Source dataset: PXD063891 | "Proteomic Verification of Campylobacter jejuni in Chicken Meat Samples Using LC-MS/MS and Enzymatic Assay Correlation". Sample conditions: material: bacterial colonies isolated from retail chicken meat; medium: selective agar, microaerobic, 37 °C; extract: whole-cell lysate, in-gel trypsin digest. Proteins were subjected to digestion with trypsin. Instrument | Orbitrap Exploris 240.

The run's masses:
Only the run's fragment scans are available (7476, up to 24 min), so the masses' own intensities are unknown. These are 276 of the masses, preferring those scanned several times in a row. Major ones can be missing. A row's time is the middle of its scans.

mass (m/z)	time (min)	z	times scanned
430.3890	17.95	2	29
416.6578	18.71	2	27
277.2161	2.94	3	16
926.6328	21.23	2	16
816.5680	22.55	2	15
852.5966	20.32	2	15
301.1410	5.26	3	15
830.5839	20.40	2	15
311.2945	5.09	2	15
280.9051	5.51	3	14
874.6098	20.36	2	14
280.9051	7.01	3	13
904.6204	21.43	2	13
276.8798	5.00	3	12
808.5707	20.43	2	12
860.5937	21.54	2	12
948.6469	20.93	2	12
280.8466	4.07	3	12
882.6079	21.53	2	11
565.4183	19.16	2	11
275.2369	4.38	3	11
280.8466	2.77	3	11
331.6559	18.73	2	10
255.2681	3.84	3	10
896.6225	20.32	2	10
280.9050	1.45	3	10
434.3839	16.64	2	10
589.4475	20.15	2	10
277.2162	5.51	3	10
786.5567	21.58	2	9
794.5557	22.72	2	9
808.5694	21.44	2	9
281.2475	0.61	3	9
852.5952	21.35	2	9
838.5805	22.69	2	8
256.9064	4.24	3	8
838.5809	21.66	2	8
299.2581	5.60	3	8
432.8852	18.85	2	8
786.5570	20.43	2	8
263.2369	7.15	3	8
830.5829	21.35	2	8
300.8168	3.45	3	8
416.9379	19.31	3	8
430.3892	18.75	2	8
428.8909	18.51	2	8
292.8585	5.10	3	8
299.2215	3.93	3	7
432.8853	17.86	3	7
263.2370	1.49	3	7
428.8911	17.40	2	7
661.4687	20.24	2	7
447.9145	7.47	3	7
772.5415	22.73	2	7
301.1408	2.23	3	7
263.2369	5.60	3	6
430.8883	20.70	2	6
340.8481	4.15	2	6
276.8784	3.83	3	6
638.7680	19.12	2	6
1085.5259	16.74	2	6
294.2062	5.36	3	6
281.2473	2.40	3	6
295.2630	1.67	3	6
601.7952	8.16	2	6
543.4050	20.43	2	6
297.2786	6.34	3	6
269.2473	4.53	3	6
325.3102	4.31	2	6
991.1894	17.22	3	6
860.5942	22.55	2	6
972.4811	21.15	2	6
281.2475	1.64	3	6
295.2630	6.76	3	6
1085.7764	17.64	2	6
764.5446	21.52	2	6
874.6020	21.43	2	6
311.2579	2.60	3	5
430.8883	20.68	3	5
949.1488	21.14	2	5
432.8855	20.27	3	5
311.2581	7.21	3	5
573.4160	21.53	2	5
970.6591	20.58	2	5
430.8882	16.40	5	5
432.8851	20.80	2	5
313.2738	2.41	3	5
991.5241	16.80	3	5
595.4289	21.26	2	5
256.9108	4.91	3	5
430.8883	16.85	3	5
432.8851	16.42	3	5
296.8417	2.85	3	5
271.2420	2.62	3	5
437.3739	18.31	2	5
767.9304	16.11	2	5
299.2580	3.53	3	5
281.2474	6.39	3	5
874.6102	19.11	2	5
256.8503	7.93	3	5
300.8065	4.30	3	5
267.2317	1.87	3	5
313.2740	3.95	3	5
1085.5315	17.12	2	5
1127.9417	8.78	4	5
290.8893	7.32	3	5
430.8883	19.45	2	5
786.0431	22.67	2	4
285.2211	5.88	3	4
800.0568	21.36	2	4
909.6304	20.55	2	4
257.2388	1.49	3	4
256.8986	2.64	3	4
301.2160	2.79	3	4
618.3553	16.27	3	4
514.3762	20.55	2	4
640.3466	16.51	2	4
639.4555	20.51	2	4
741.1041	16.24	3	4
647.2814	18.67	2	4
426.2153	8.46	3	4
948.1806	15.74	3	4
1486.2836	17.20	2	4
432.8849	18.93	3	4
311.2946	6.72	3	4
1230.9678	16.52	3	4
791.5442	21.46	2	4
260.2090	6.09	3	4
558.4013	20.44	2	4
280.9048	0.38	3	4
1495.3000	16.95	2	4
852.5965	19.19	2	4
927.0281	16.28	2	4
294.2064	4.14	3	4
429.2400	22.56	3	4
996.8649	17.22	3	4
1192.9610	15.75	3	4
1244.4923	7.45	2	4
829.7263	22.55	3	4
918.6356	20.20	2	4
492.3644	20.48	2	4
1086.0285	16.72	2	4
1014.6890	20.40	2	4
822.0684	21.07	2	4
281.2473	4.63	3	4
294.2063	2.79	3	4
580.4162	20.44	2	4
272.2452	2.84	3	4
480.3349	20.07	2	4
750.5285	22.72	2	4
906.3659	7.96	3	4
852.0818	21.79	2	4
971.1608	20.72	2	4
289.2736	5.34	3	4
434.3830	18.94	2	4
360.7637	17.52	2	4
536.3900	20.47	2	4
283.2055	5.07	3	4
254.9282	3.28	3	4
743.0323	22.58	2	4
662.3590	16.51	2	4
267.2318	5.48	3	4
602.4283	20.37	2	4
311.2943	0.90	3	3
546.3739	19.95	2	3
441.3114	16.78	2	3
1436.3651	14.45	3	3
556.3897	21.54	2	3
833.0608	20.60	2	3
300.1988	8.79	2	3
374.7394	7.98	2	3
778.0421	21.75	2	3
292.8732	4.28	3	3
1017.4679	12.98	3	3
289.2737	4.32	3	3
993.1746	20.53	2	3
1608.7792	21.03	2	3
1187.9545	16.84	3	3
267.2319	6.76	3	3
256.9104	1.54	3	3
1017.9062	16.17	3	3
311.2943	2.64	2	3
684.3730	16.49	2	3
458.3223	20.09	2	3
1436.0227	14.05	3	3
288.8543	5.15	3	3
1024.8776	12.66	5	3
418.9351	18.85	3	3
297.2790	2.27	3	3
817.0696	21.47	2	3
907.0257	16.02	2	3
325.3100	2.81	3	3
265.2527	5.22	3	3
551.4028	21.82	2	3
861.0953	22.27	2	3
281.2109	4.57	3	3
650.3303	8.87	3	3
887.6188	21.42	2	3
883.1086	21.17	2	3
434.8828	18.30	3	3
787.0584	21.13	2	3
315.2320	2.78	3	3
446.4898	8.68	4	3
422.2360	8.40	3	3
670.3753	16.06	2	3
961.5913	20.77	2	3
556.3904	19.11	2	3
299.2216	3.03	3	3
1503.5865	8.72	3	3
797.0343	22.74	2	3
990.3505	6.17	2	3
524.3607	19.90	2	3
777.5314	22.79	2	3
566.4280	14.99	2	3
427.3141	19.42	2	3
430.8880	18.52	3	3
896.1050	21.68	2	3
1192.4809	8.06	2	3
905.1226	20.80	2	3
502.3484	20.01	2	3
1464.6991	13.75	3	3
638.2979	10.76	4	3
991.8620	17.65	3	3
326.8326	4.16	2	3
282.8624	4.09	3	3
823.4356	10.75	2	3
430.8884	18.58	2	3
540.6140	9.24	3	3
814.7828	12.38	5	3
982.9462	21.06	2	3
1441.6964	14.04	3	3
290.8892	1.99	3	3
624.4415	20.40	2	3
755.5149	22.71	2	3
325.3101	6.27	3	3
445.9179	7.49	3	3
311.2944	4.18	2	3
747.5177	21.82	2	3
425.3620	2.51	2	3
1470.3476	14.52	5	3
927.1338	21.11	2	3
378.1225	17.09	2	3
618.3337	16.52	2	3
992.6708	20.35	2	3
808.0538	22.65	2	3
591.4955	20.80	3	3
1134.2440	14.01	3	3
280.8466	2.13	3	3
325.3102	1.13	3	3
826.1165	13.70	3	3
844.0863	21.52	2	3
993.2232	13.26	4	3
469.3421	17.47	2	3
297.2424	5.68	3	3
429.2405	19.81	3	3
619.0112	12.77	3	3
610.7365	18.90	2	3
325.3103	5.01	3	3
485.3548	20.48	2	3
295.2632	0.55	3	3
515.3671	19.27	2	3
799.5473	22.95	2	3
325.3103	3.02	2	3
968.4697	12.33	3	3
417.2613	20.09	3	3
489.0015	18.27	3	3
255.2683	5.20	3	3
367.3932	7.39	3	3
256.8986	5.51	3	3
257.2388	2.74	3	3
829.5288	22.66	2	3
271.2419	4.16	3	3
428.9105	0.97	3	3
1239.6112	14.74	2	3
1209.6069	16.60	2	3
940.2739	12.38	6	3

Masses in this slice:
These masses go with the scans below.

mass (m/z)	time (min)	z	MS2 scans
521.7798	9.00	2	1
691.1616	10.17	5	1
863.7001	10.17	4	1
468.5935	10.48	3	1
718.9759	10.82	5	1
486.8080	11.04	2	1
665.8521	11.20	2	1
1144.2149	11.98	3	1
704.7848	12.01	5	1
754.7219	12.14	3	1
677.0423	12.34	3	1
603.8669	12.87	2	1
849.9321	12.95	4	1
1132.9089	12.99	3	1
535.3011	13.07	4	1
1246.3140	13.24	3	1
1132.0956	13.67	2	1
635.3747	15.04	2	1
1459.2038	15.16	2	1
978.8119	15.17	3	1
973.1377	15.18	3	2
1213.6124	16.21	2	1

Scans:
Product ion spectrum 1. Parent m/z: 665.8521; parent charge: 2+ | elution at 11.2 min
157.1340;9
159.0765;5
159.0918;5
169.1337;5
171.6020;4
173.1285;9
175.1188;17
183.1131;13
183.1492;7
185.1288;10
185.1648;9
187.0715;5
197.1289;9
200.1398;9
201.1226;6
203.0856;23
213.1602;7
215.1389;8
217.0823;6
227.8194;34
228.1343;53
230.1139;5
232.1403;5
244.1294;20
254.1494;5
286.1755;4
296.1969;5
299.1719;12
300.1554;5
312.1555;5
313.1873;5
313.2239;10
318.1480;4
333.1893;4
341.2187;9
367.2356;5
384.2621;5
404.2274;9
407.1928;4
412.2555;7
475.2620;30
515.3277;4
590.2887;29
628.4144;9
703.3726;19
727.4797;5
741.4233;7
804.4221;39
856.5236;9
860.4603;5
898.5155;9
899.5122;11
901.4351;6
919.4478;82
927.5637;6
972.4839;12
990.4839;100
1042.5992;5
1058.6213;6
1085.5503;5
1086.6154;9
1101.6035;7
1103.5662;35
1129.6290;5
Peak identities:
  175.12 y1 +R
  232.14 y2 +G
  333.19 y3 +T
  404.23 y4 +A
  475.26 y5 +A
  590.29 y6 +D
  703.37 y7 +L
  804.42 y8 +T
  919.45 y9 +D
  990.48 y10 +A
  1103.57 y11 +L
  228.13 b3 +AGV
  341.22 b4 +L
  412.26 b5 +A
  901.44 y9-H2O
  1085.55 y11-H2O
  200.14 a3
  313.22 a4
  384.26 a5
  157.13 int(LA-CO)
  159.08 int(TG)
  185.13 int(LA)
  185.16 int(VL-CO)
  187.07 int(AD)
  197.13 int(TL-H2O)
  213.16 int(VL)
  215.14 int(TL)
  217.08 int(DT)
  230.11 int(ATG)
  244.13 int(AAT)
  300.16 int(LAD)
Peptide candidates: {"AGVLADTLDAATGR": "very high"}
Likely also present: LSSNAEVLIVGAR, 2+, precursor 664.88. Ions: b2 201.12, y5 515.33, y6 628.41, y7 727.48, y8 856.52, y9 927.56

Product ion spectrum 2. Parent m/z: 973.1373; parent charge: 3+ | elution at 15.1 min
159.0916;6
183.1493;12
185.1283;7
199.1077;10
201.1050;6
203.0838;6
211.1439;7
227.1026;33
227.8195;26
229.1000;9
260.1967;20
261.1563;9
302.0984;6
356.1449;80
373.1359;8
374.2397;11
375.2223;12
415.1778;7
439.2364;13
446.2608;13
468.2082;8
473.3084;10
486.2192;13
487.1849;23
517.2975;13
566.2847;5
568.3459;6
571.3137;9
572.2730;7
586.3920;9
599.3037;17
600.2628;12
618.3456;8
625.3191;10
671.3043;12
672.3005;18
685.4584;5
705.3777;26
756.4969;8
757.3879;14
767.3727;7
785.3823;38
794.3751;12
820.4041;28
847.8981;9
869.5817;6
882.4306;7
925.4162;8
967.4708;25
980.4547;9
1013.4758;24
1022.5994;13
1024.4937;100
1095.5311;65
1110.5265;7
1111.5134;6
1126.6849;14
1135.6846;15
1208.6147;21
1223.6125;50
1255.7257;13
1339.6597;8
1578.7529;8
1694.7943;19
Peak identities:
  260.20 y2 +LK
  375.22 y3 +D
  446.26 y4 +A
  517.30 y5 +A
  618.35 y6 +T
  705.38 y7 +S
  820.40 y8 +D
  967.47 y9 +F
  1024.49 y10 +G
  1095.53 y11 +A
  1208.61 y12 +L
  1339.66 y13 +M
  1694.79 y16 +PEE
  847.90 y16^2
  185.13 b2 +IA
  486.22 b5 +GED
  599.30 b6 +I
  785.38 b7 +W
  882.43 b8 +P
  1013.48 b9 +M
  1110.53 b10 +P
  1223.61 b11 +I
  1578.75 b14 +PEE
  468.21 b5-H2O
  767.37 b7-H2O
  757.39 a7
  183.15 int(PI-CO)
  199.11 int(PE-CO)
  201.11 int(PM-CO)
  211.14 int(PI)
  227.10 int(PE)
  229.10 int(PM)
  302.10 int(GED)
  356.14 int(PEE)
  373.14 int(AGED)
  415.18 int(WPM)
  439.24 int(PMPI)
  487.18 int(PEEM)
  566.28 int(PIPEE)
  671.30 int(PEEMLA)
  159.09 immonium W
Peptide candidates: {"IAGEDIWPMPIPEEMLAGFDSTAADLK": "low", "LAGEDIWPMPIPEEMLAGFDSTAADLK": "low"}
The I/L forms fit the peaks equally well.
Likely also present: VQQTNKPLLIIAEDVEGEALAVLVLNK, 3+, precursor 973.22. Ions: y2 261.16, y3 374.24, y4 473.31, y5 586.39, y6 685.46, y7 756.50, y8 869.58, b9 1022.60, y11 1126.68, b10 1135.68, y12 1255.73

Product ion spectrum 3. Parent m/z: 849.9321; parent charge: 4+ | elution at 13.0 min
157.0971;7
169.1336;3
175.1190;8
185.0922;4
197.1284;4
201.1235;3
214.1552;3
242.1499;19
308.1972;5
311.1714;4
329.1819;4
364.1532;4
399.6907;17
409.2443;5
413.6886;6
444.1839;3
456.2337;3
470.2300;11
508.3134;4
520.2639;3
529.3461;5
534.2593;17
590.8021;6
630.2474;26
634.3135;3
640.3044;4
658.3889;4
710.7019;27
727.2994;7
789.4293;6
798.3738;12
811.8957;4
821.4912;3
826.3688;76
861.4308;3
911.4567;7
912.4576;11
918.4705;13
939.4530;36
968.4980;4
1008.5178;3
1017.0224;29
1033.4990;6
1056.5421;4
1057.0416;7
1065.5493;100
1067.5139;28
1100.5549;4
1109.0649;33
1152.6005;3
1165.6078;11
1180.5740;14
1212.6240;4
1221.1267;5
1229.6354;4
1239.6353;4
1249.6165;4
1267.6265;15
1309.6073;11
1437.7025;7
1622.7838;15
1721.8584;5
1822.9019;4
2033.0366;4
Peak identities:
  175.12 y1 +R
  529.35 y4 +QII
  658.39 y5 +E
  789.43 y6 +M
  918.47 y7 +E
  1033.50 y8 +D
  1309.61 y10 +EF
  1437.70 y11 +K
  1622.78 y13 +GQ
  811.90 y13^2
  1721.86 y14 +V
  861.43 y14^2
  1822.90 y15 +T
  968.50 y16^2 +L
  2033.04 y17 +P
  1017.02 y17^2
  1065.55 y18^2 +P
  710.70 y18^3
  1165.61 y20^2 +LS
  1229.64 y21^2 +Q
  630.25 b6
  727.30 b7 +P
  364.15 b7^2
  826.37 b8 +V
  413.69 b8^2
  939.45 b9 +I
  470.23 b9^2
  1067.51 b10 +Q
  534.26 b10^2
  590.80 b11^2 +L
  1267.63 b12 +S
  634.31 b12^2
  1008.52 y17-NH3^2
  1056.54 y18-H2O^2
  1057.04 y18-NH3^2
  1221.13 y21-NH3^2
  1249.62 b12-H2O
  798.37 a8
  911.46 a9
  1239.64 a12
  157.10 int(VG)
  169.13 int(PV-CO)
  185.09 int(SP)
  197.13 int(PV)
  201.12 int(LS)
  214.16 int(IQ-CO)
  242.15 int(IQ)
  308.20 int(PPL)
  311.17 int(QLS-H2O)
  329.18 int(QLS)
  409.24 int(PPLT)
  444.18 int(DDRG)
  508.31 int(PPLTV)
Peptide candidates: {"ADDRGDPVIQLSPPLTVGQKEFDEMEQIIR": "very high"}

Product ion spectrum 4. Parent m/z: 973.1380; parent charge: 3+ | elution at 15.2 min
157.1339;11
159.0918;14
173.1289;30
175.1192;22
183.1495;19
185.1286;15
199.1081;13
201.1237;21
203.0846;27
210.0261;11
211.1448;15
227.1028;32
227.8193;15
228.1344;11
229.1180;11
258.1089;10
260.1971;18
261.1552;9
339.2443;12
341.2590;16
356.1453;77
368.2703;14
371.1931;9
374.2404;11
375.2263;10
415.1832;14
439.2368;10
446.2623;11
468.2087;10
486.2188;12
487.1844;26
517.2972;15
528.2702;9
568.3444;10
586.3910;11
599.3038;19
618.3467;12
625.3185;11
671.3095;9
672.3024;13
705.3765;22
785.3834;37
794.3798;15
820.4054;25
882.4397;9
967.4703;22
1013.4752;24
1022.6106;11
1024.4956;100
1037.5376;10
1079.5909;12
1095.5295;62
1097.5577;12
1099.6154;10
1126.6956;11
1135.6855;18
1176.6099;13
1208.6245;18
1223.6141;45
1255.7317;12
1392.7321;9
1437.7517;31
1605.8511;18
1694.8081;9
Peak identities:
  260.20 y2 +LK
  375.23 y3 +D
  446.26 y4 +A
  517.30 y5 +A
  618.35 y6 +T
  705.38 y7 +S
  820.41 y8 +D
  967.47 y9 +F
  1024.50 y10 +G
  1095.53 y11 +A
  1208.62 y12 +L
  1694.81 y16
  185.13 b2 +IA
  371.19 b4 +GE
  486.22 b5 +D
  599.30 b6 +I
  785.38 b7 +W
  882.44 b8 +P
  1013.48 b9 +M
  1223.61 b11 +PI
  468.21 b5-H2O
  157.13 a2
  183.15 int(PI-CO)
  199.11 int(PE-CO)
  201.12 int(DI-CO)
  211.14 int(PI)
  227.10 int(PE)
  229.12 int(DI)
  258.11 int(AGE)
  356.15 int(PEE)
  415.18 int(WPM)
  439.24 int(PMPI)
  487.18 int(PEEM)
  671.31 int(PEEMLA)
  159.09 immonium W
Peptide candidates: {"IAGEDIWPMPIPEEMLAGFDSTAADLK": "low", "LAGEDIWPMPIPEEMLAGFDSTAADLK": "low"}
The I/L forms fit the peaks equally well.
Likely also present: VQQTNKPLLIIAEDVEGEALAVLVLNK, 3+, precursor 973.22. Ions: b2 228.13, y2 261.16, y3 374.24, y5 586.39, b10 1135.69, y12 1255.73

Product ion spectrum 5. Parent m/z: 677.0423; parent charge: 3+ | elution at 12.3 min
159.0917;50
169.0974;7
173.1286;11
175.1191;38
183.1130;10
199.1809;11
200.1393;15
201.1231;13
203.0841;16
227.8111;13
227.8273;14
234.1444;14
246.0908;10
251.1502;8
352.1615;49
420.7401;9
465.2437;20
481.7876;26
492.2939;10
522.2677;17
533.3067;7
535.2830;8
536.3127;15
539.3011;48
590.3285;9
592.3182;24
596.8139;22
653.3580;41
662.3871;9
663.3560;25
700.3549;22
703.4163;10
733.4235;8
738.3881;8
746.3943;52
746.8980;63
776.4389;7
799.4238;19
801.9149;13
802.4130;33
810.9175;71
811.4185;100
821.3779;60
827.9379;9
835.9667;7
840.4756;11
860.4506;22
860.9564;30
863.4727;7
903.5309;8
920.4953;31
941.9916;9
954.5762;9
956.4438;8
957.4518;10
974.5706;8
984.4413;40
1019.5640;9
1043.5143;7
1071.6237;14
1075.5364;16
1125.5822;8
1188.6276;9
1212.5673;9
Peak identities:
  175.12 y1 +R
  592.32 y6
  663.36 y7 +A
  776.44 y8 +L
  863.47 y9 +S
  920.50 y10 +G
  1019.56 y11 +V
  199.18 a2
Peptide candidates: {"LIASAAVAGGAGAVGSLAGFGVGR": "high"}

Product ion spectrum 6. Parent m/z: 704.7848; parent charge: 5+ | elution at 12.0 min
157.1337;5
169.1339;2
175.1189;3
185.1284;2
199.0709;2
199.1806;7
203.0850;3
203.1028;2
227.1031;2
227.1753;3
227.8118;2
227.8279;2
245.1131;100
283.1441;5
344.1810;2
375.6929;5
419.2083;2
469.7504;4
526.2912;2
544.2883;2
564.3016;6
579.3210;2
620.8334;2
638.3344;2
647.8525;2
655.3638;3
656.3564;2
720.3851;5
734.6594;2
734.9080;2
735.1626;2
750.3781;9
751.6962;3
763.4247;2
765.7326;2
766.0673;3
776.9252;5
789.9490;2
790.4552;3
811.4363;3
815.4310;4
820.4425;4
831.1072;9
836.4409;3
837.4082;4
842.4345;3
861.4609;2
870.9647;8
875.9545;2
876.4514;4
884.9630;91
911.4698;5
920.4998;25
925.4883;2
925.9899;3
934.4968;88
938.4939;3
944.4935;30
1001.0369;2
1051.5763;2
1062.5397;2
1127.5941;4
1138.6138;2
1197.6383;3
Peak identities:
  175.12 y1 +R
  911.47 y10
  185.13 b2 +AL
  920.50 b18^2
  157.13 a2
Peptide candidates: {"ALDGIDPAELGFKDALRGGVTSALIKPGSGNPIGGR": "low"}

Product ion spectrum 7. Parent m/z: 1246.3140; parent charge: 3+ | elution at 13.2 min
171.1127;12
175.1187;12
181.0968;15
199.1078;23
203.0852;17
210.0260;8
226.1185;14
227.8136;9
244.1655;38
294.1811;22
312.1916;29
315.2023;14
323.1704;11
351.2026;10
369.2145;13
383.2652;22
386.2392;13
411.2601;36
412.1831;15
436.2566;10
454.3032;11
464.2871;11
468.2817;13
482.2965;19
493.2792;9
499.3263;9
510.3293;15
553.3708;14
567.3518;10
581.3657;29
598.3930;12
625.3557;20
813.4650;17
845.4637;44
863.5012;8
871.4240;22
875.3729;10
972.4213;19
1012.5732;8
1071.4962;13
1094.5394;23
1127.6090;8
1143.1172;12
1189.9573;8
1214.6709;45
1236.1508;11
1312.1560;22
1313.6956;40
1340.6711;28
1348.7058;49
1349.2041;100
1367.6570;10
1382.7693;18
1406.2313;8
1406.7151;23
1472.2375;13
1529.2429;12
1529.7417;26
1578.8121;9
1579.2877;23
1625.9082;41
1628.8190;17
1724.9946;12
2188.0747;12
Peak identities:
  244.17 y2 +PK
  315.20 y3 +A
  386.24 y4 +A
  499.33 y5 +L
  598.39 y6 +V
  1012.57 y10
  1625.91 y16
  813.47 y16^2
  1724.99 y17 +V
  1143.12 y23^2
  1236.15 y25^2 +AD
  1348.71 y27^2 +PQ
  1406.23 y28^2 +D
  1529.24 y30^2 +DM
  1578.81 y31^2 +V
  171.11 b2 +GI
  369.21 b4 +PT
  482.30 b5 +L
  581.37 b6 +V
  351.20 b4-H2O
  464.29 b5-H2O
  454.30 a5
  553.37 a6
  294.18 int(IPT-H2O)
  312.19 int(IPT)
  411.26 int(PTLV)
  412.18 int(DPQA)
  510.33 int(PTLVV)
  625.36 int(PTLVVD)
  1349.20 y27^2 M+1
  1529.74 y30^2 M+1
Peptide candidates: {"GIPTLVVDMDPQADSSTGLDVPTSTKVDIADVLAAPK": "high"}

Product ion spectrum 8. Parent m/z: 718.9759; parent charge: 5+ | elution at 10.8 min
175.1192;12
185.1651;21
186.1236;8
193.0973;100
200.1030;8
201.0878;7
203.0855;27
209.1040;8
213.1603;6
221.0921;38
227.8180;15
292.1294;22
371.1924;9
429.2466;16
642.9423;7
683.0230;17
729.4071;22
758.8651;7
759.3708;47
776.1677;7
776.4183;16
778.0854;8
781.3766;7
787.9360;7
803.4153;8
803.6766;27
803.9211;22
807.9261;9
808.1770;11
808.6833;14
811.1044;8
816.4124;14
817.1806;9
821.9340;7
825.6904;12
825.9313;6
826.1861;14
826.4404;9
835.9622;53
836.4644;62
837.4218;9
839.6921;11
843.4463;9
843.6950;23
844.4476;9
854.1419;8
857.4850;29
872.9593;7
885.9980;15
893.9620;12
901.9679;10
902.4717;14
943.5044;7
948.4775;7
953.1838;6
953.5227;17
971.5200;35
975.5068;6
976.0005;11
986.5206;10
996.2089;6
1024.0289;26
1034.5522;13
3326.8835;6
Peak identities:
  175.12 y1 +R
  857.49 y8
  429.25 y8^2
  729.41 y14^2
  901.97 y17^2 +SEE
  975.51 y18^2 +F
  1024.03 y19^2 +P
  683.02 y19^3
  953.18 y27^3
  996.21 y28^3 +E
  221.09 b2 +GY
  292.13 b3 +A
  193.10 a2
  902.47 y17^2 M+1
  953.52 y27^3 M+1
  976.00 y18^2 M+1
Peptide candidates: {"GYAAQNEGELKVVGKPFSEEPYGIGLPKGDTALR": "high"}

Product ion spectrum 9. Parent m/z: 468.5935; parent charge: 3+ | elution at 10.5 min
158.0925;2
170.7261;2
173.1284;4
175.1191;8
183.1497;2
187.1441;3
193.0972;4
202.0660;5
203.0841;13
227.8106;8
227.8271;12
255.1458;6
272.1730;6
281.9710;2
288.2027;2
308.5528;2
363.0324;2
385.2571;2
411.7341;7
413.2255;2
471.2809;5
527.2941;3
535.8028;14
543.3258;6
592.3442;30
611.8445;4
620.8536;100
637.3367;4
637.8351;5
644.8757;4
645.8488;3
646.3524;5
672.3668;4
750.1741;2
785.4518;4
Peak identities:
  175.12 y1 +R
  272.17 y2 +P
  385.26 y3 +L
  543.33 y5 +SA
  672.37 y6 +E
  785.45 y7 +I
  471.28 y8^2 +R
  535.80 y9^2 +E
  592.34 y10^2 +I
  620.85 y11^2 +G
  158.09 y1-NH3
  255.15 y2-NH3
  527.29 y9-NH3^2
  611.84 y11-H2O^2
  203.08 b2-H2O
  193.10 a2
Peptide candidates: {"YGIERIESALPR": "very high"}

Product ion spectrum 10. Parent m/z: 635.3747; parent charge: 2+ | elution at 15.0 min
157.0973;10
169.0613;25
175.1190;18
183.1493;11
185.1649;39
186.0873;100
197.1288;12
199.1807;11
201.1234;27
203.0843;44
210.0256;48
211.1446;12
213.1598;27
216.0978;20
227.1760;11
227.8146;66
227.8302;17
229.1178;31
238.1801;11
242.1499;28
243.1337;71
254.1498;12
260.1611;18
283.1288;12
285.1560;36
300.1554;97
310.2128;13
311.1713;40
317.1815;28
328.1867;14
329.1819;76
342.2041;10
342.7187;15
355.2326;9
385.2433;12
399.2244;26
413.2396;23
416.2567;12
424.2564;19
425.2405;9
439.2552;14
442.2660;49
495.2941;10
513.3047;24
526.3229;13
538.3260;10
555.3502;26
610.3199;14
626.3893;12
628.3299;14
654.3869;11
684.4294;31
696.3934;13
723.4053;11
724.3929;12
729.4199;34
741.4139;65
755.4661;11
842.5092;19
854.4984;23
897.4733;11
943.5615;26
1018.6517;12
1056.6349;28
Peak identities:
  260.16 y2 +QL
  317.18 y3 +G
  201.12 b2 +IS
  329.18 b3 +Q
  442.27 b4 +L
  555.35 b5 +L
  626.39 b6 +A
  741.41 b7 +D
  854.50 b8 +I
  242.15 y2-H2O
  243.13 y2-NH3
  300.16 y3-NH3
  399.22 y4-NH3
  311.17 b3-H2O
  424.26 b4-H2O
  425.24 b4-NH3
  538.33 b5-NH3
  723.41 b7-H2O
  724.39 b7-NH3
  285.16 int(VGQ)
  328.19 int(DIV)
  355.23 int(QLL)
  413.24 int(LLAD)
Peptide candidates: {"ISQLLADIVGQL": "very high"}

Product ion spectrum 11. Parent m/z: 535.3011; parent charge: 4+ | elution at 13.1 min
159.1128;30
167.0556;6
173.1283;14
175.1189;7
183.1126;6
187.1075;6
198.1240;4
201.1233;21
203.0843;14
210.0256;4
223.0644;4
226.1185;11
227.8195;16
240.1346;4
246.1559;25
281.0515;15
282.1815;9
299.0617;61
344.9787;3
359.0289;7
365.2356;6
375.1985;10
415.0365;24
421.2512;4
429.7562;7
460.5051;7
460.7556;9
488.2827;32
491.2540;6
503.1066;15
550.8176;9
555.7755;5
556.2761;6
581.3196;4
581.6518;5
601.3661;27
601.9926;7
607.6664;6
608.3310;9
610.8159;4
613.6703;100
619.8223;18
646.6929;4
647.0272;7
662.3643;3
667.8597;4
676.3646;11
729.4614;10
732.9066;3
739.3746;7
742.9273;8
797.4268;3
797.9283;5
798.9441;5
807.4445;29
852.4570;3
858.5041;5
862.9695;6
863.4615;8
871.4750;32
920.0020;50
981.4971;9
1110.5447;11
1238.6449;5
Peak identities:
  175.12 y1 +R
  246.16 y2 +A
  375.20 y3 +E
  488.28 y4 +L
  601.37 y5 +I
  729.46 y6 +K
  365.24 y6^2
  858.50 y7 +E
  429.76 y7^2
  550.82 y9^2 +LE
  608.33 y10^2 +D
  742.93 y12^2 +IR
  807.44 y13^2 +E
  871.48 y14^2 +Q
  581.32 y14^3
  920.00 y15^2 +P
  613.67 y15^3
  460.51 y15^4
  646.69 y16^3 +V
  201.12 b2 +LS
  862.97 y14-NH3^2
  183.11 b2-H2O
  282.18 b3-H2O
  173.13 a2
  159.11 int(SV-CO)
  187.11 int(SV)
  198.12 int(PQ-CO)
  226.12 int(PQ)
  739.37 int(PQEIRD)
  460.76 y15^4 M+1
  581.65 y14^3 M+1
  647.03 y16^3 M+1
Peptide candidates: {"LSVPQEIRDLEEKILEAR": "very high"}

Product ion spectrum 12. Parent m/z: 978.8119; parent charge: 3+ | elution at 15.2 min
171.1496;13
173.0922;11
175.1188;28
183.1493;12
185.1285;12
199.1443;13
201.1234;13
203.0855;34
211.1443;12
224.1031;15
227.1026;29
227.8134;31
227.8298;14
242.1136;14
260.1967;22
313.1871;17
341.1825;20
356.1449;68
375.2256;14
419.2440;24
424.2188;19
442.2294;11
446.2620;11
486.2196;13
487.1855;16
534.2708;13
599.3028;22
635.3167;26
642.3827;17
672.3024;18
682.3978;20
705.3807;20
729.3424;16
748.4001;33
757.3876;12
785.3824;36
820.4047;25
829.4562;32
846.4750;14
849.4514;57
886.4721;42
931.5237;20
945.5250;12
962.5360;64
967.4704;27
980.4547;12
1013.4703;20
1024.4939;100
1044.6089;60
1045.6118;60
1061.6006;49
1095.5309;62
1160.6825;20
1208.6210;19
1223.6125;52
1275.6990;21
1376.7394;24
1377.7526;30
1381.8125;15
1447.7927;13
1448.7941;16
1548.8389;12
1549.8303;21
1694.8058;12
Peak identities:
  260.20 y2 +LK
  375.23 y3 +D
  446.26 y4 +A
  705.38 y7 +STA
  820.40 y8 +D
  967.47 y9 +F
  1024.49 y10 +G
  1095.53 y11 +A
  1208.62 y12 +L
  1694.81 y16
  185.13 b2 +LA
  486.22 b5 +GED
  599.30 b6 +I
  785.38 b7 +W
  757.39 a7
  356.14 int(PEE)
  487.19 int(PEEM)
Peptide candidates: {"LAGEDIWPM(ox)PIPEEMLAGFDSTAADLK selected as M+1": "moderate", "IAGEDIWPMPIPEEM(ox)LAGFDSTAADLK selected as M+1": "very low"}

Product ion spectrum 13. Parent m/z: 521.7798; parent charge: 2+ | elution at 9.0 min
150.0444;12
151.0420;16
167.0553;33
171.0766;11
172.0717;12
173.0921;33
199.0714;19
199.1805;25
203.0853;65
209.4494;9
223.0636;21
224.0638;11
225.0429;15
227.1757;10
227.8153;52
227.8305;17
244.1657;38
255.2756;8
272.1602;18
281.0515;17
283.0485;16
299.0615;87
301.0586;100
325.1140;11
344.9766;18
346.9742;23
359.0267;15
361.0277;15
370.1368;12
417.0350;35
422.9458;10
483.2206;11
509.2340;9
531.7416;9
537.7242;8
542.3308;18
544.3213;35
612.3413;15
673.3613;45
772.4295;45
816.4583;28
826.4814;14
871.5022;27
Peak identities:
  244.17 y2 +PK
  542.33 y5 +ANL
  826.48 y8 +GNL
  199.07 b2-H2O
  370.14 b4-H2O
  483.22 b5-H2O
Peptide candidates: {"ESGNLANLPK": "moderate"}

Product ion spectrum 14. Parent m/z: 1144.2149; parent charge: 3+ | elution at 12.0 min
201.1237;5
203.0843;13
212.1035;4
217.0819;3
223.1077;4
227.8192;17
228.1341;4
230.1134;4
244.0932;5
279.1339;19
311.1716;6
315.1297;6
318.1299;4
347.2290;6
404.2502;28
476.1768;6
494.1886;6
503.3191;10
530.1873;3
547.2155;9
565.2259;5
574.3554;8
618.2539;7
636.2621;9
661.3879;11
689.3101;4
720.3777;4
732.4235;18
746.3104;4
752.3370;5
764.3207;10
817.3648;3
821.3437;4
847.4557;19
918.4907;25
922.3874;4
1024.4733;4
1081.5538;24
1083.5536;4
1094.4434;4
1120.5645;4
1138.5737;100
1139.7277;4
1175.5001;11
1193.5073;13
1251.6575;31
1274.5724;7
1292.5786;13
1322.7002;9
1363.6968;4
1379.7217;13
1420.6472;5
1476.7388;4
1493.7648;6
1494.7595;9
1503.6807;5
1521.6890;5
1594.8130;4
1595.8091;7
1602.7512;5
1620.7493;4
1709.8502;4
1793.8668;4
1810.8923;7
Peak identities:
  347.23 y3 +SLK
  404.25 y4 +G
  503.32 y5 +V
  574.36 y6 +A
  661.39 y7 +S
  732.42 y8 +A
  847.46 y9 +D
  918.49 y10 +A
  1081.55 y11 +Y
  1138.57 y12 +G
  1251.66 y13 +I
  1322.70 y14 +A
  1379.72 y15 +G
  1493.76 y16 +N
  1594.81 y17 +T
  1709.85 y18 +D
  1810.89 y19 +T
  494.19 b5
  565.23 b6 +A
  636.26 b7 +A
  764.32 b8 +Q
  821.34 b9 +G
  922.39 b10 +T
  1094.44 b12 +DG
  1193.51 b13 +V
  1292.58 b14 +V
  1420.65 b15 +Q
  1521.69 b16 +T
  1620.75 b17 +V
  1120.56 y12-H2O
  1476.74 y16-NH3
  1793.87 y19-NH3
  476.18 b5-H2O
  547.22 b6-H2O
  618.25 b7-H2O
  746.31 b8-H2O
  1175.50 b13-H2O
  1274.57 b14-H2O
  1503.68 b16-H2O
  1602.75 b17-H2O
  223.11 a2
  201.12 int(TV)
  212.10 int(QT-H2O)
  217.08 int(TD)
  228.13 int(VQ)
  230.11 int(QT)
  244.09 int(GGE)
  315.13 int(GGEA)
  318.13 int(TDT)
  1494.76 y16 M+1
  1595.81 y17 M+1
Peptide candidates: {"SYGGEAAQGTDGVVQTVTDTNGAIGYADASAVGSLK": "very high"}

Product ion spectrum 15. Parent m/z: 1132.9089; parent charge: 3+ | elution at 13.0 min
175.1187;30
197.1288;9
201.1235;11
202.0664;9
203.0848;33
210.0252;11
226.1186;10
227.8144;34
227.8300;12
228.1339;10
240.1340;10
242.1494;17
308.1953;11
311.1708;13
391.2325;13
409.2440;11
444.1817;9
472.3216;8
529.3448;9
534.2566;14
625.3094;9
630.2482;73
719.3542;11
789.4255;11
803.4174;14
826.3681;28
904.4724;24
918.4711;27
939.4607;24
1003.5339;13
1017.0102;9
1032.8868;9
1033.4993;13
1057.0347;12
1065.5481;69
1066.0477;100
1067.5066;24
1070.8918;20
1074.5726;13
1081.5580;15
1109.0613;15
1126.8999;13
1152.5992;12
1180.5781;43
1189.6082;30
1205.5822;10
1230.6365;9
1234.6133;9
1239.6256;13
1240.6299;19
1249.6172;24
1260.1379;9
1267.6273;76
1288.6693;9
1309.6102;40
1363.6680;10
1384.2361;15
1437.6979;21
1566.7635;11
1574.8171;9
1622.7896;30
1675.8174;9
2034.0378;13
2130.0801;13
Same neutral mass as scan 3, in a different charge state and at about the same time. Shared peaks include scan 3's y6, y7, y8, y10, y11, y13, y17^2 and y18^2.
Peak identities:
  175.12 y1 +R
  529.34 y4 +QII
  789.43 y6 +ME
  918.47 y7 +E
  1033.50 y8 +D
  1309.61 y10 +EF
  1437.70 y11 +K
  719.35 y11^2
  1622.79 y13 +GQ
  1017.01 y17^2
  2130.08 y18 +P
  1065.55 y18^2
  1384.24 y24^2
  1070.89 y28^3
  630.25 b6
  826.37 b8 +PV
  939.46 b9 +I
  1067.51 b10 +Q
  534.26 b10^2
  1180.58 b11 +L
  1267.63 b12 +S
  1574.82 b15 +PPL
  1109.06 b21^2
  1057.03 y18-NH3^2
  1249.62 b12-H2O
  625.31 b12-H2O^2
  1152.60 a11
  1239.63 a12
  1126.90 parent-H2O^3
  197.13 int(PV)
  201.12 int(LS)
  242.15 int(IQ)
  308.20 int(PPL)
  409.24 int(PPLT)
  444.18 int(DDRG)
  1066.05 y18^2 M+1
  1240.63 a12 M+1
Peptide candidates: {"ADDRGDPVIQLSPPLTVGQKEFDEMEQIIR": "very high"}

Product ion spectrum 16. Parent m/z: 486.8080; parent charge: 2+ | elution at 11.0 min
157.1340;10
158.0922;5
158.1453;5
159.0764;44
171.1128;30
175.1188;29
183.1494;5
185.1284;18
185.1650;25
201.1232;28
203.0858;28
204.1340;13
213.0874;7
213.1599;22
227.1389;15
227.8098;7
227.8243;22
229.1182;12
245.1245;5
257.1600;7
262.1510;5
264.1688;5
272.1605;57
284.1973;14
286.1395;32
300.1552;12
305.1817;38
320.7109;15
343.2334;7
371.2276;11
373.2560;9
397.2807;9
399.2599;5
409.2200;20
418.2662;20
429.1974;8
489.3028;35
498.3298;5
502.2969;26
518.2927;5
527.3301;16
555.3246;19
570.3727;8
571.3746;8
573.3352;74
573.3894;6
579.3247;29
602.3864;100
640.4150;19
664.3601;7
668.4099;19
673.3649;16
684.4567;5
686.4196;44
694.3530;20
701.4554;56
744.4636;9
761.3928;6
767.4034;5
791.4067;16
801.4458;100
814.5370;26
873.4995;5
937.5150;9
Peak identities:
  204.13 y2 +GK
  305.18 y3 +T
  418.27 y4 +L
  489.30 y5 +A
  602.39 y6 +I
  701.46 y7 +V
  814.54 y8 +L
  159.08 b2 +SA
  272.16 b3 +L
  371.23 b4 +V
  399.26 y8-NH3^2
  343.23 a4
  284.20 int(ALV)
  397.28 int(ALVI)
Peptide candidates: {"SALVIALTGK": "very high"}
Likely also present: IGVREIPDGLFSR, 3+, precursor 486.94. Ions: b2 171.11, y1 175.12, y2 262.15, y3 409.22, b5 555.32, y5 579.32, b6 668.41, y6 694.35, y7 791.41, b9 937.52

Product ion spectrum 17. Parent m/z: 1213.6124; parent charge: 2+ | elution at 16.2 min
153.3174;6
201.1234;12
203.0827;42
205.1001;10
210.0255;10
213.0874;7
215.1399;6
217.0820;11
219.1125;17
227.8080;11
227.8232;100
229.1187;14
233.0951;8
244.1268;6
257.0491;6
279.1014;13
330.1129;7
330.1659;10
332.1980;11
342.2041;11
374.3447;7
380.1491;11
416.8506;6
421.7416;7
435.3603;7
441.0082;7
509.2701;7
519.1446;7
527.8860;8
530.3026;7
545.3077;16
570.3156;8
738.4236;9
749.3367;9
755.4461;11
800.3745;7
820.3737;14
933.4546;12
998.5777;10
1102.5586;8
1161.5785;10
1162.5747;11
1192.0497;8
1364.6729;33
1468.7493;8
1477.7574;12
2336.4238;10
Peak identities:
  279.10 y2 +ME
  380.15 y3 +T
  219.11 b2 +FA
  332.20 b3 +I
  545.31 b5 +VN
  755.45 b7 +PL
  1364.67 b12
  1477.76 b13 +L
  738.42 b7-NH3
  330.17 int(LDT)
  342.20 int(DLI)
Peptide candidates: {"FAIVNPLTTYEDLIDILDTME": "high"}

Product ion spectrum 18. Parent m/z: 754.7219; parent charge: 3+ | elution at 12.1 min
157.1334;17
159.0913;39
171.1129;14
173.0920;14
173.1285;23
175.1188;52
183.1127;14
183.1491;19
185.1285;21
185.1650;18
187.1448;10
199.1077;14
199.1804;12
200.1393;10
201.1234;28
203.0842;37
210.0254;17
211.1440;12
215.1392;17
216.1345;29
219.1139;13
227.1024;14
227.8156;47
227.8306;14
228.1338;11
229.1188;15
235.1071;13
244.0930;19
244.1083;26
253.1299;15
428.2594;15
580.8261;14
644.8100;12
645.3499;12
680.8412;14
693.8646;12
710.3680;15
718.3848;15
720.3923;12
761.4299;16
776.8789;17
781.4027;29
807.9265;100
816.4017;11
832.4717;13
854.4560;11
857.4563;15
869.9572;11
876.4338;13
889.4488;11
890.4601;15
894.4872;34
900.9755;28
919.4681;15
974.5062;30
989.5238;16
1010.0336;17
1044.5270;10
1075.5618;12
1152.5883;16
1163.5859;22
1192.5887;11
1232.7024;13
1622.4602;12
Peak identities:
  175.12 y1 +R
  580.83 y11^2
  645.35 y12^2 +E
  807.93 y15^2 +PID
  857.46 y16^2 +V
  900.98 y17^2 +S
  974.51 y18^2 +F
  1010.03 y19^2 +A
  244.11 b2 +GW
  1044.53 b20^2
  693.86 y13-H2O^2
  159.09 immonium W
Peptide candidates: {"GWAFSVPIDESLTTARAEGVR": "high"}

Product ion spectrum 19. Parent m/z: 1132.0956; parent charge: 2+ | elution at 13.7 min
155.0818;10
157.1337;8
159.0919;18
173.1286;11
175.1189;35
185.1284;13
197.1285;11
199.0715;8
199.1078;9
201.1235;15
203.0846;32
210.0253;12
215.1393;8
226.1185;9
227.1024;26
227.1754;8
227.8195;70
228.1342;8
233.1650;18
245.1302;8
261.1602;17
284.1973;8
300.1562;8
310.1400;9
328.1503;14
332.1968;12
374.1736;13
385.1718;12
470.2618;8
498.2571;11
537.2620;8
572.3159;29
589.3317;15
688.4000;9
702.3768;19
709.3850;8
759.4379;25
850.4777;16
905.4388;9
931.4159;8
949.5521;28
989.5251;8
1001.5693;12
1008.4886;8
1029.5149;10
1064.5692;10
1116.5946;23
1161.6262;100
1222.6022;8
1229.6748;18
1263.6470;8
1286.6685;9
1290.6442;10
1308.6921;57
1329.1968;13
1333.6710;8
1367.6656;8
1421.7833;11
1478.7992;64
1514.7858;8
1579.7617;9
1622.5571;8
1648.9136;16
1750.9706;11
Peak identities:
  175.12 y1 +R
  850.48 y8
  949.55 y9 +V
  1064.57 y10 +D
  1161.63 y11 +P
  1308.69 y12 +F
  1421.78 y13 +L
  1478.80 y14 +G
  1648.91 y16 +GI
  572.32 y11-H2O^2
  228.13 int(GIG)
  284.20 int(IGL)
  310.14 int(PET-H2O)
  328.15 int(PET)
  385.17 int(PETG)
  498.26 int(PETGI)
Peptide candidates: {"VGMPETGIGLFPDVGGTYLLAR": "high"}

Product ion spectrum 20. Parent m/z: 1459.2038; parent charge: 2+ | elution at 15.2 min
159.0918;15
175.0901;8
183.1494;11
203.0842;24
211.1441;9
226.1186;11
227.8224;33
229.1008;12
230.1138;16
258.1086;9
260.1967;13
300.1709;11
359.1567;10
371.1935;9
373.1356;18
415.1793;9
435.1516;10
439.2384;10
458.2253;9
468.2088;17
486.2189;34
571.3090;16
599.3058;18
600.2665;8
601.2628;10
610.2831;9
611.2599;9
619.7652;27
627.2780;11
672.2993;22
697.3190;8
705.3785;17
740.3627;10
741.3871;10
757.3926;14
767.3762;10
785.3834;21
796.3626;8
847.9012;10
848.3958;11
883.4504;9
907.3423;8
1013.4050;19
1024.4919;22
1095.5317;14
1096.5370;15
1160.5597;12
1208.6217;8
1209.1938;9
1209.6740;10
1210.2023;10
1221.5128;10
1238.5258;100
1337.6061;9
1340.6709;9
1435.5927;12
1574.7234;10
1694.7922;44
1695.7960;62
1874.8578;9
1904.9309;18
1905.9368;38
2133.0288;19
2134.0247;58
Peak identities:
  260.20 y2 +LK
  705.38 y7
  1024.49 y10 +GFD
  1095.53 y11 +A
  1208.62 y12 +L
  1694.79 y16
  847.90 y16^2
  1904.93 y18 +PI
  2133.03 y20 +PM
  371.19 b4
  486.22 b5 +D
  599.31 b6 +I
  785.38 b7 +W
  468.21 b5-H2O
  767.38 b7-H2O
  458.23 a5
  571.31 a6
  757.39 a7
  258.11 int(AGE)
  359.16 int(TAAD)
  373.14 int(AGED)
  415.18 int(WPM)
  439.24 int(PMPI)
  600.27 int(PEEML)
  697.32 int(PIPEEM)
  159.09 immonium W
  848.40 y16^2 M+1
  1096.54 y11 M+1
  1695.80 y16 M+1
  1905.94 y18 M+1
Peptide candidates: {"IAGEDIWPMPIPEEMLAGFDSTAADLK": "low", "LAGEDIWPMPIPEEMLAGFDSTAADLK": "low"}
The I/L forms fit the peaks equally well.

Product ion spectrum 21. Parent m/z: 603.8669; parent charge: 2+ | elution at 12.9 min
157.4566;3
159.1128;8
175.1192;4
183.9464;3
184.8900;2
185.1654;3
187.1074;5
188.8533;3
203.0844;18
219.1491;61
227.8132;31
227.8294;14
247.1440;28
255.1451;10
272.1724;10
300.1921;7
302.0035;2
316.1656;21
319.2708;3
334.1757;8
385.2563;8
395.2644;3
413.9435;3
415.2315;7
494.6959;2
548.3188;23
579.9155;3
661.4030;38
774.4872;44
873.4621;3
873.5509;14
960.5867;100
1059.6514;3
Peak identities:
  175.12 y1 +R
  272.17 y2 +P
  385.26 y3 +L
  548.32 y4 +Y
  661.40 y5 +L
  774.49 y6 +I
  873.55 y7 +V
  960.59 y8 +S
  1059.65 y9 +V
  247.14 b2 +FV
  334.18 b3 +S
  255.15 y2-NH3
  316.17 b3-H2O
  415.23 b4-H2O
  219.15 a2
  159.11 int(VS-CO)
  187.11 int(VS)
  300.19 int(SVI)
Peptide candidates: {"FVSVILYLPR": "very high"}

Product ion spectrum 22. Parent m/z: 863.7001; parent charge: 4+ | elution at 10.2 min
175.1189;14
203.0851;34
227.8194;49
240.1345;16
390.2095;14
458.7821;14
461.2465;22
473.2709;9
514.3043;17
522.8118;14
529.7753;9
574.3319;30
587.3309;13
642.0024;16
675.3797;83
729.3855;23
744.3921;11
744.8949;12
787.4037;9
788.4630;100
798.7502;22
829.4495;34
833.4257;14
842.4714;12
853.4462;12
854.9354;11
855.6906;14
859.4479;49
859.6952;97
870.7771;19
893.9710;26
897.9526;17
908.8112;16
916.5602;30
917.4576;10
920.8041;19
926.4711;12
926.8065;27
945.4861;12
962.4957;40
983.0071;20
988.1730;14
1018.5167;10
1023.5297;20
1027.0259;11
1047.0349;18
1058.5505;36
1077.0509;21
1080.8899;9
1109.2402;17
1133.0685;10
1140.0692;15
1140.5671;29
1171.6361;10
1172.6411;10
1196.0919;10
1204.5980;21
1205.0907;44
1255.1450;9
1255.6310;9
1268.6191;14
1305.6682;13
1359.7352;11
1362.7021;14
Peak identities:
  175.12 y1 +R
  390.21 y3 +SQ
  461.25 y4 +A
  574.33 y5 +L
  675.38 y6 +T
  788.46 y7 +L
  916.56 y8 +K
  458.78 y8^2
  522.81 y9^2 +Q
  587.33 y10^2 +E
  1359.74 y12 +GE
  744.39 y13^2 +Q
  829.45 y15^2 +GL
  893.97 y16^2 +E
  962.50 y17^2 +H
  642.00 y17^3
  1077.05 y19^2 +TQ
  798.75 y21^3 +LQ
  1255.15 y22^2 +D
  1305.67 y23^2 +T
  870.78 y23^3
  473.27 b5
  729.39 b7 +QQ
  842.47 b8 +I
  1058.55 b10 +TD
  529.78 b10^2
  1171.64 b11 +L
  833.43 b15^2
  897.95 b16^2 +E
  926.47 b17^2 +G
  983.01 b18^2 +L
  1047.03 b19^2 +Q
  1140.07 b21^2 +GE
  1204.60 b22^2 +E
  1268.62 b23^2 +Q
  514.30 y9-NH3^2
  917.46 b17-H2O^2
  1196.09 b22-NH3^2
  859.45 parent-NH3^4
  744.89 y13^2 M+1
  859.70 parent-NH3^4 M+1
  1140.57 b21^2 M+1
  1172.64 b11 M+1
  1205.09 b22^2 M+1
Peptide candidates: {"KSGLSQQITDLQTQHEGLQGEEQKLTLASQR": "very high"}

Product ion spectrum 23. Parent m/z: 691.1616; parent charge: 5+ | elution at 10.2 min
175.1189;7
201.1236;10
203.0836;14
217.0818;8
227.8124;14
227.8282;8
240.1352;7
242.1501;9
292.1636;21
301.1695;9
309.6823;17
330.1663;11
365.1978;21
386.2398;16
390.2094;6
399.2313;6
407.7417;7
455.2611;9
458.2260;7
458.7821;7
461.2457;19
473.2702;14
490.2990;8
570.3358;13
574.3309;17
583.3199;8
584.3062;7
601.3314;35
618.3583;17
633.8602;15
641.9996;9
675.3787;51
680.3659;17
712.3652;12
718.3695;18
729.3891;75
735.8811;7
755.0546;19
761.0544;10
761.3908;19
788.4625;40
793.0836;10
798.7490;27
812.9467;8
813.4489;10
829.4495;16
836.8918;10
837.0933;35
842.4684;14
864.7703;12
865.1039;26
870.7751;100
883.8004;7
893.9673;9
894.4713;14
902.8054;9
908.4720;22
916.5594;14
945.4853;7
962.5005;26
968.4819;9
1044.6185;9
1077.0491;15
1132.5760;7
Same neutral mass as scan 22, at another charge and at about the same time. The peaks in common include that scan's y8^2, y15^2, y16^2, y17^2, y17^3, y19^2, y21^3 and y23^3.
Peak identities:
  175.12 y1 +R
  390.21 y3 +SQ
  461.25 y4 +A
  574.33 y5 +L
  675.38 y6 +T
  788.46 y7 +L
  916.56 y8 +K
  458.78 y8^2
  1044.62 y9 +Q
  680.37 y12^2 +GEE
  829.45 y15^2 +GLQ
  893.97 y16^2 +E
  962.50 y17^2 +H
  642.00 y17^3
  1077.05 y19^2 +TQ
  718.37 y19^3
  761.05 y20^3 +Q
  798.75 y21^3 +L
  837.09 y22^3 +D
  870.78 y23^3 +T
  908.47 y24^3 +I
  386.24 b4
  473.27 b5 +S
  601.33 b6 +Q
  301.17 b6^2
  729.39 b7 +Q
  365.20 b7^2
  842.47 b8 +I
  735.88 y13-NH3^2
  1132.58 y20-NH3^2
  455.26 b5-H2O
  583.32 b6-H2O
  584.31 b6-NH3
  292.16 b6-H2O^2
  712.37 b7-NH3
  201.12 int(LS)
  217.08 int(TD)
  242.15 int(QI)
  330.17 int(ITD)
  458.23 int(QITD)
  761.39 y20^3 M+1
  894.47 y16^2 M+1
Peptide candidates: {"KSGLSQQITDLQTQHEGLQGEEQKLTLASQR": "very high"}

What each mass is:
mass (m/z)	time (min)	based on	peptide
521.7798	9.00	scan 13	ESGNLANLPK (uncertain)
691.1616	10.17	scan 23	KSGLSQQITDLQTQHEGLQGEEQKLTLASQR
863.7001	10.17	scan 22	KSGLSQQITDLQTQHEGLQGEEQKLTLASQR
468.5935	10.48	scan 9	YGIERIESALPR
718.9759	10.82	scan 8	GYAAQNEGELKVVGKPFSEEPYGIGLPKGDTALR
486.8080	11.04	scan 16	SALVIALTGK
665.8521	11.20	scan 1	AGVLADTLDAATGR
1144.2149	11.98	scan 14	SYGGEAAQGTDGVVQTVTDTNGAIGYADASAVGSLK
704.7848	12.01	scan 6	ALDGIDPAELGFKDALRGGVTSALIKPGSGNPIGGR (only a guess)
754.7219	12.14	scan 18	GWAFSVPIDESLTTARAEGVR
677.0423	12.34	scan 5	LIASAAVAGGAGAVGSLAGFGVGR
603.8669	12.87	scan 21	FVSVILYLPR
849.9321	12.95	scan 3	ADDRGDPVIQLSPPLTVGQKEFDEMEQIIR
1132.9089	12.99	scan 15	ADDRGDPVIQLSPPLTVGQKEFDEMEQIIR
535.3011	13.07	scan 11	LSVPQEIRDLEEKILEAR
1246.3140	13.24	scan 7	GIPTLVVDMDPQADSSTGLDVPTSTKVDIADVLAAPK
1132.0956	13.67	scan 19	VGMPETGIGLFPDVGGTYLLAR
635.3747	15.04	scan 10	ISQLLADIVGQL
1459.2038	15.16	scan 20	IAGEDIWPMPIPEEMLAGFDSTAADLK (I or L uncertain)
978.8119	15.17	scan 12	LAGEDIWPM(ox)PIPEEMLAGFDSTAADLK selected as M+1 (site uncertain)
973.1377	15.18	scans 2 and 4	IAGEDIWPMPIPEEMLAGFDSTAADLK (I or L uncertain)
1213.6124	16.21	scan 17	FAIVNPLTTYEDLIDILDTME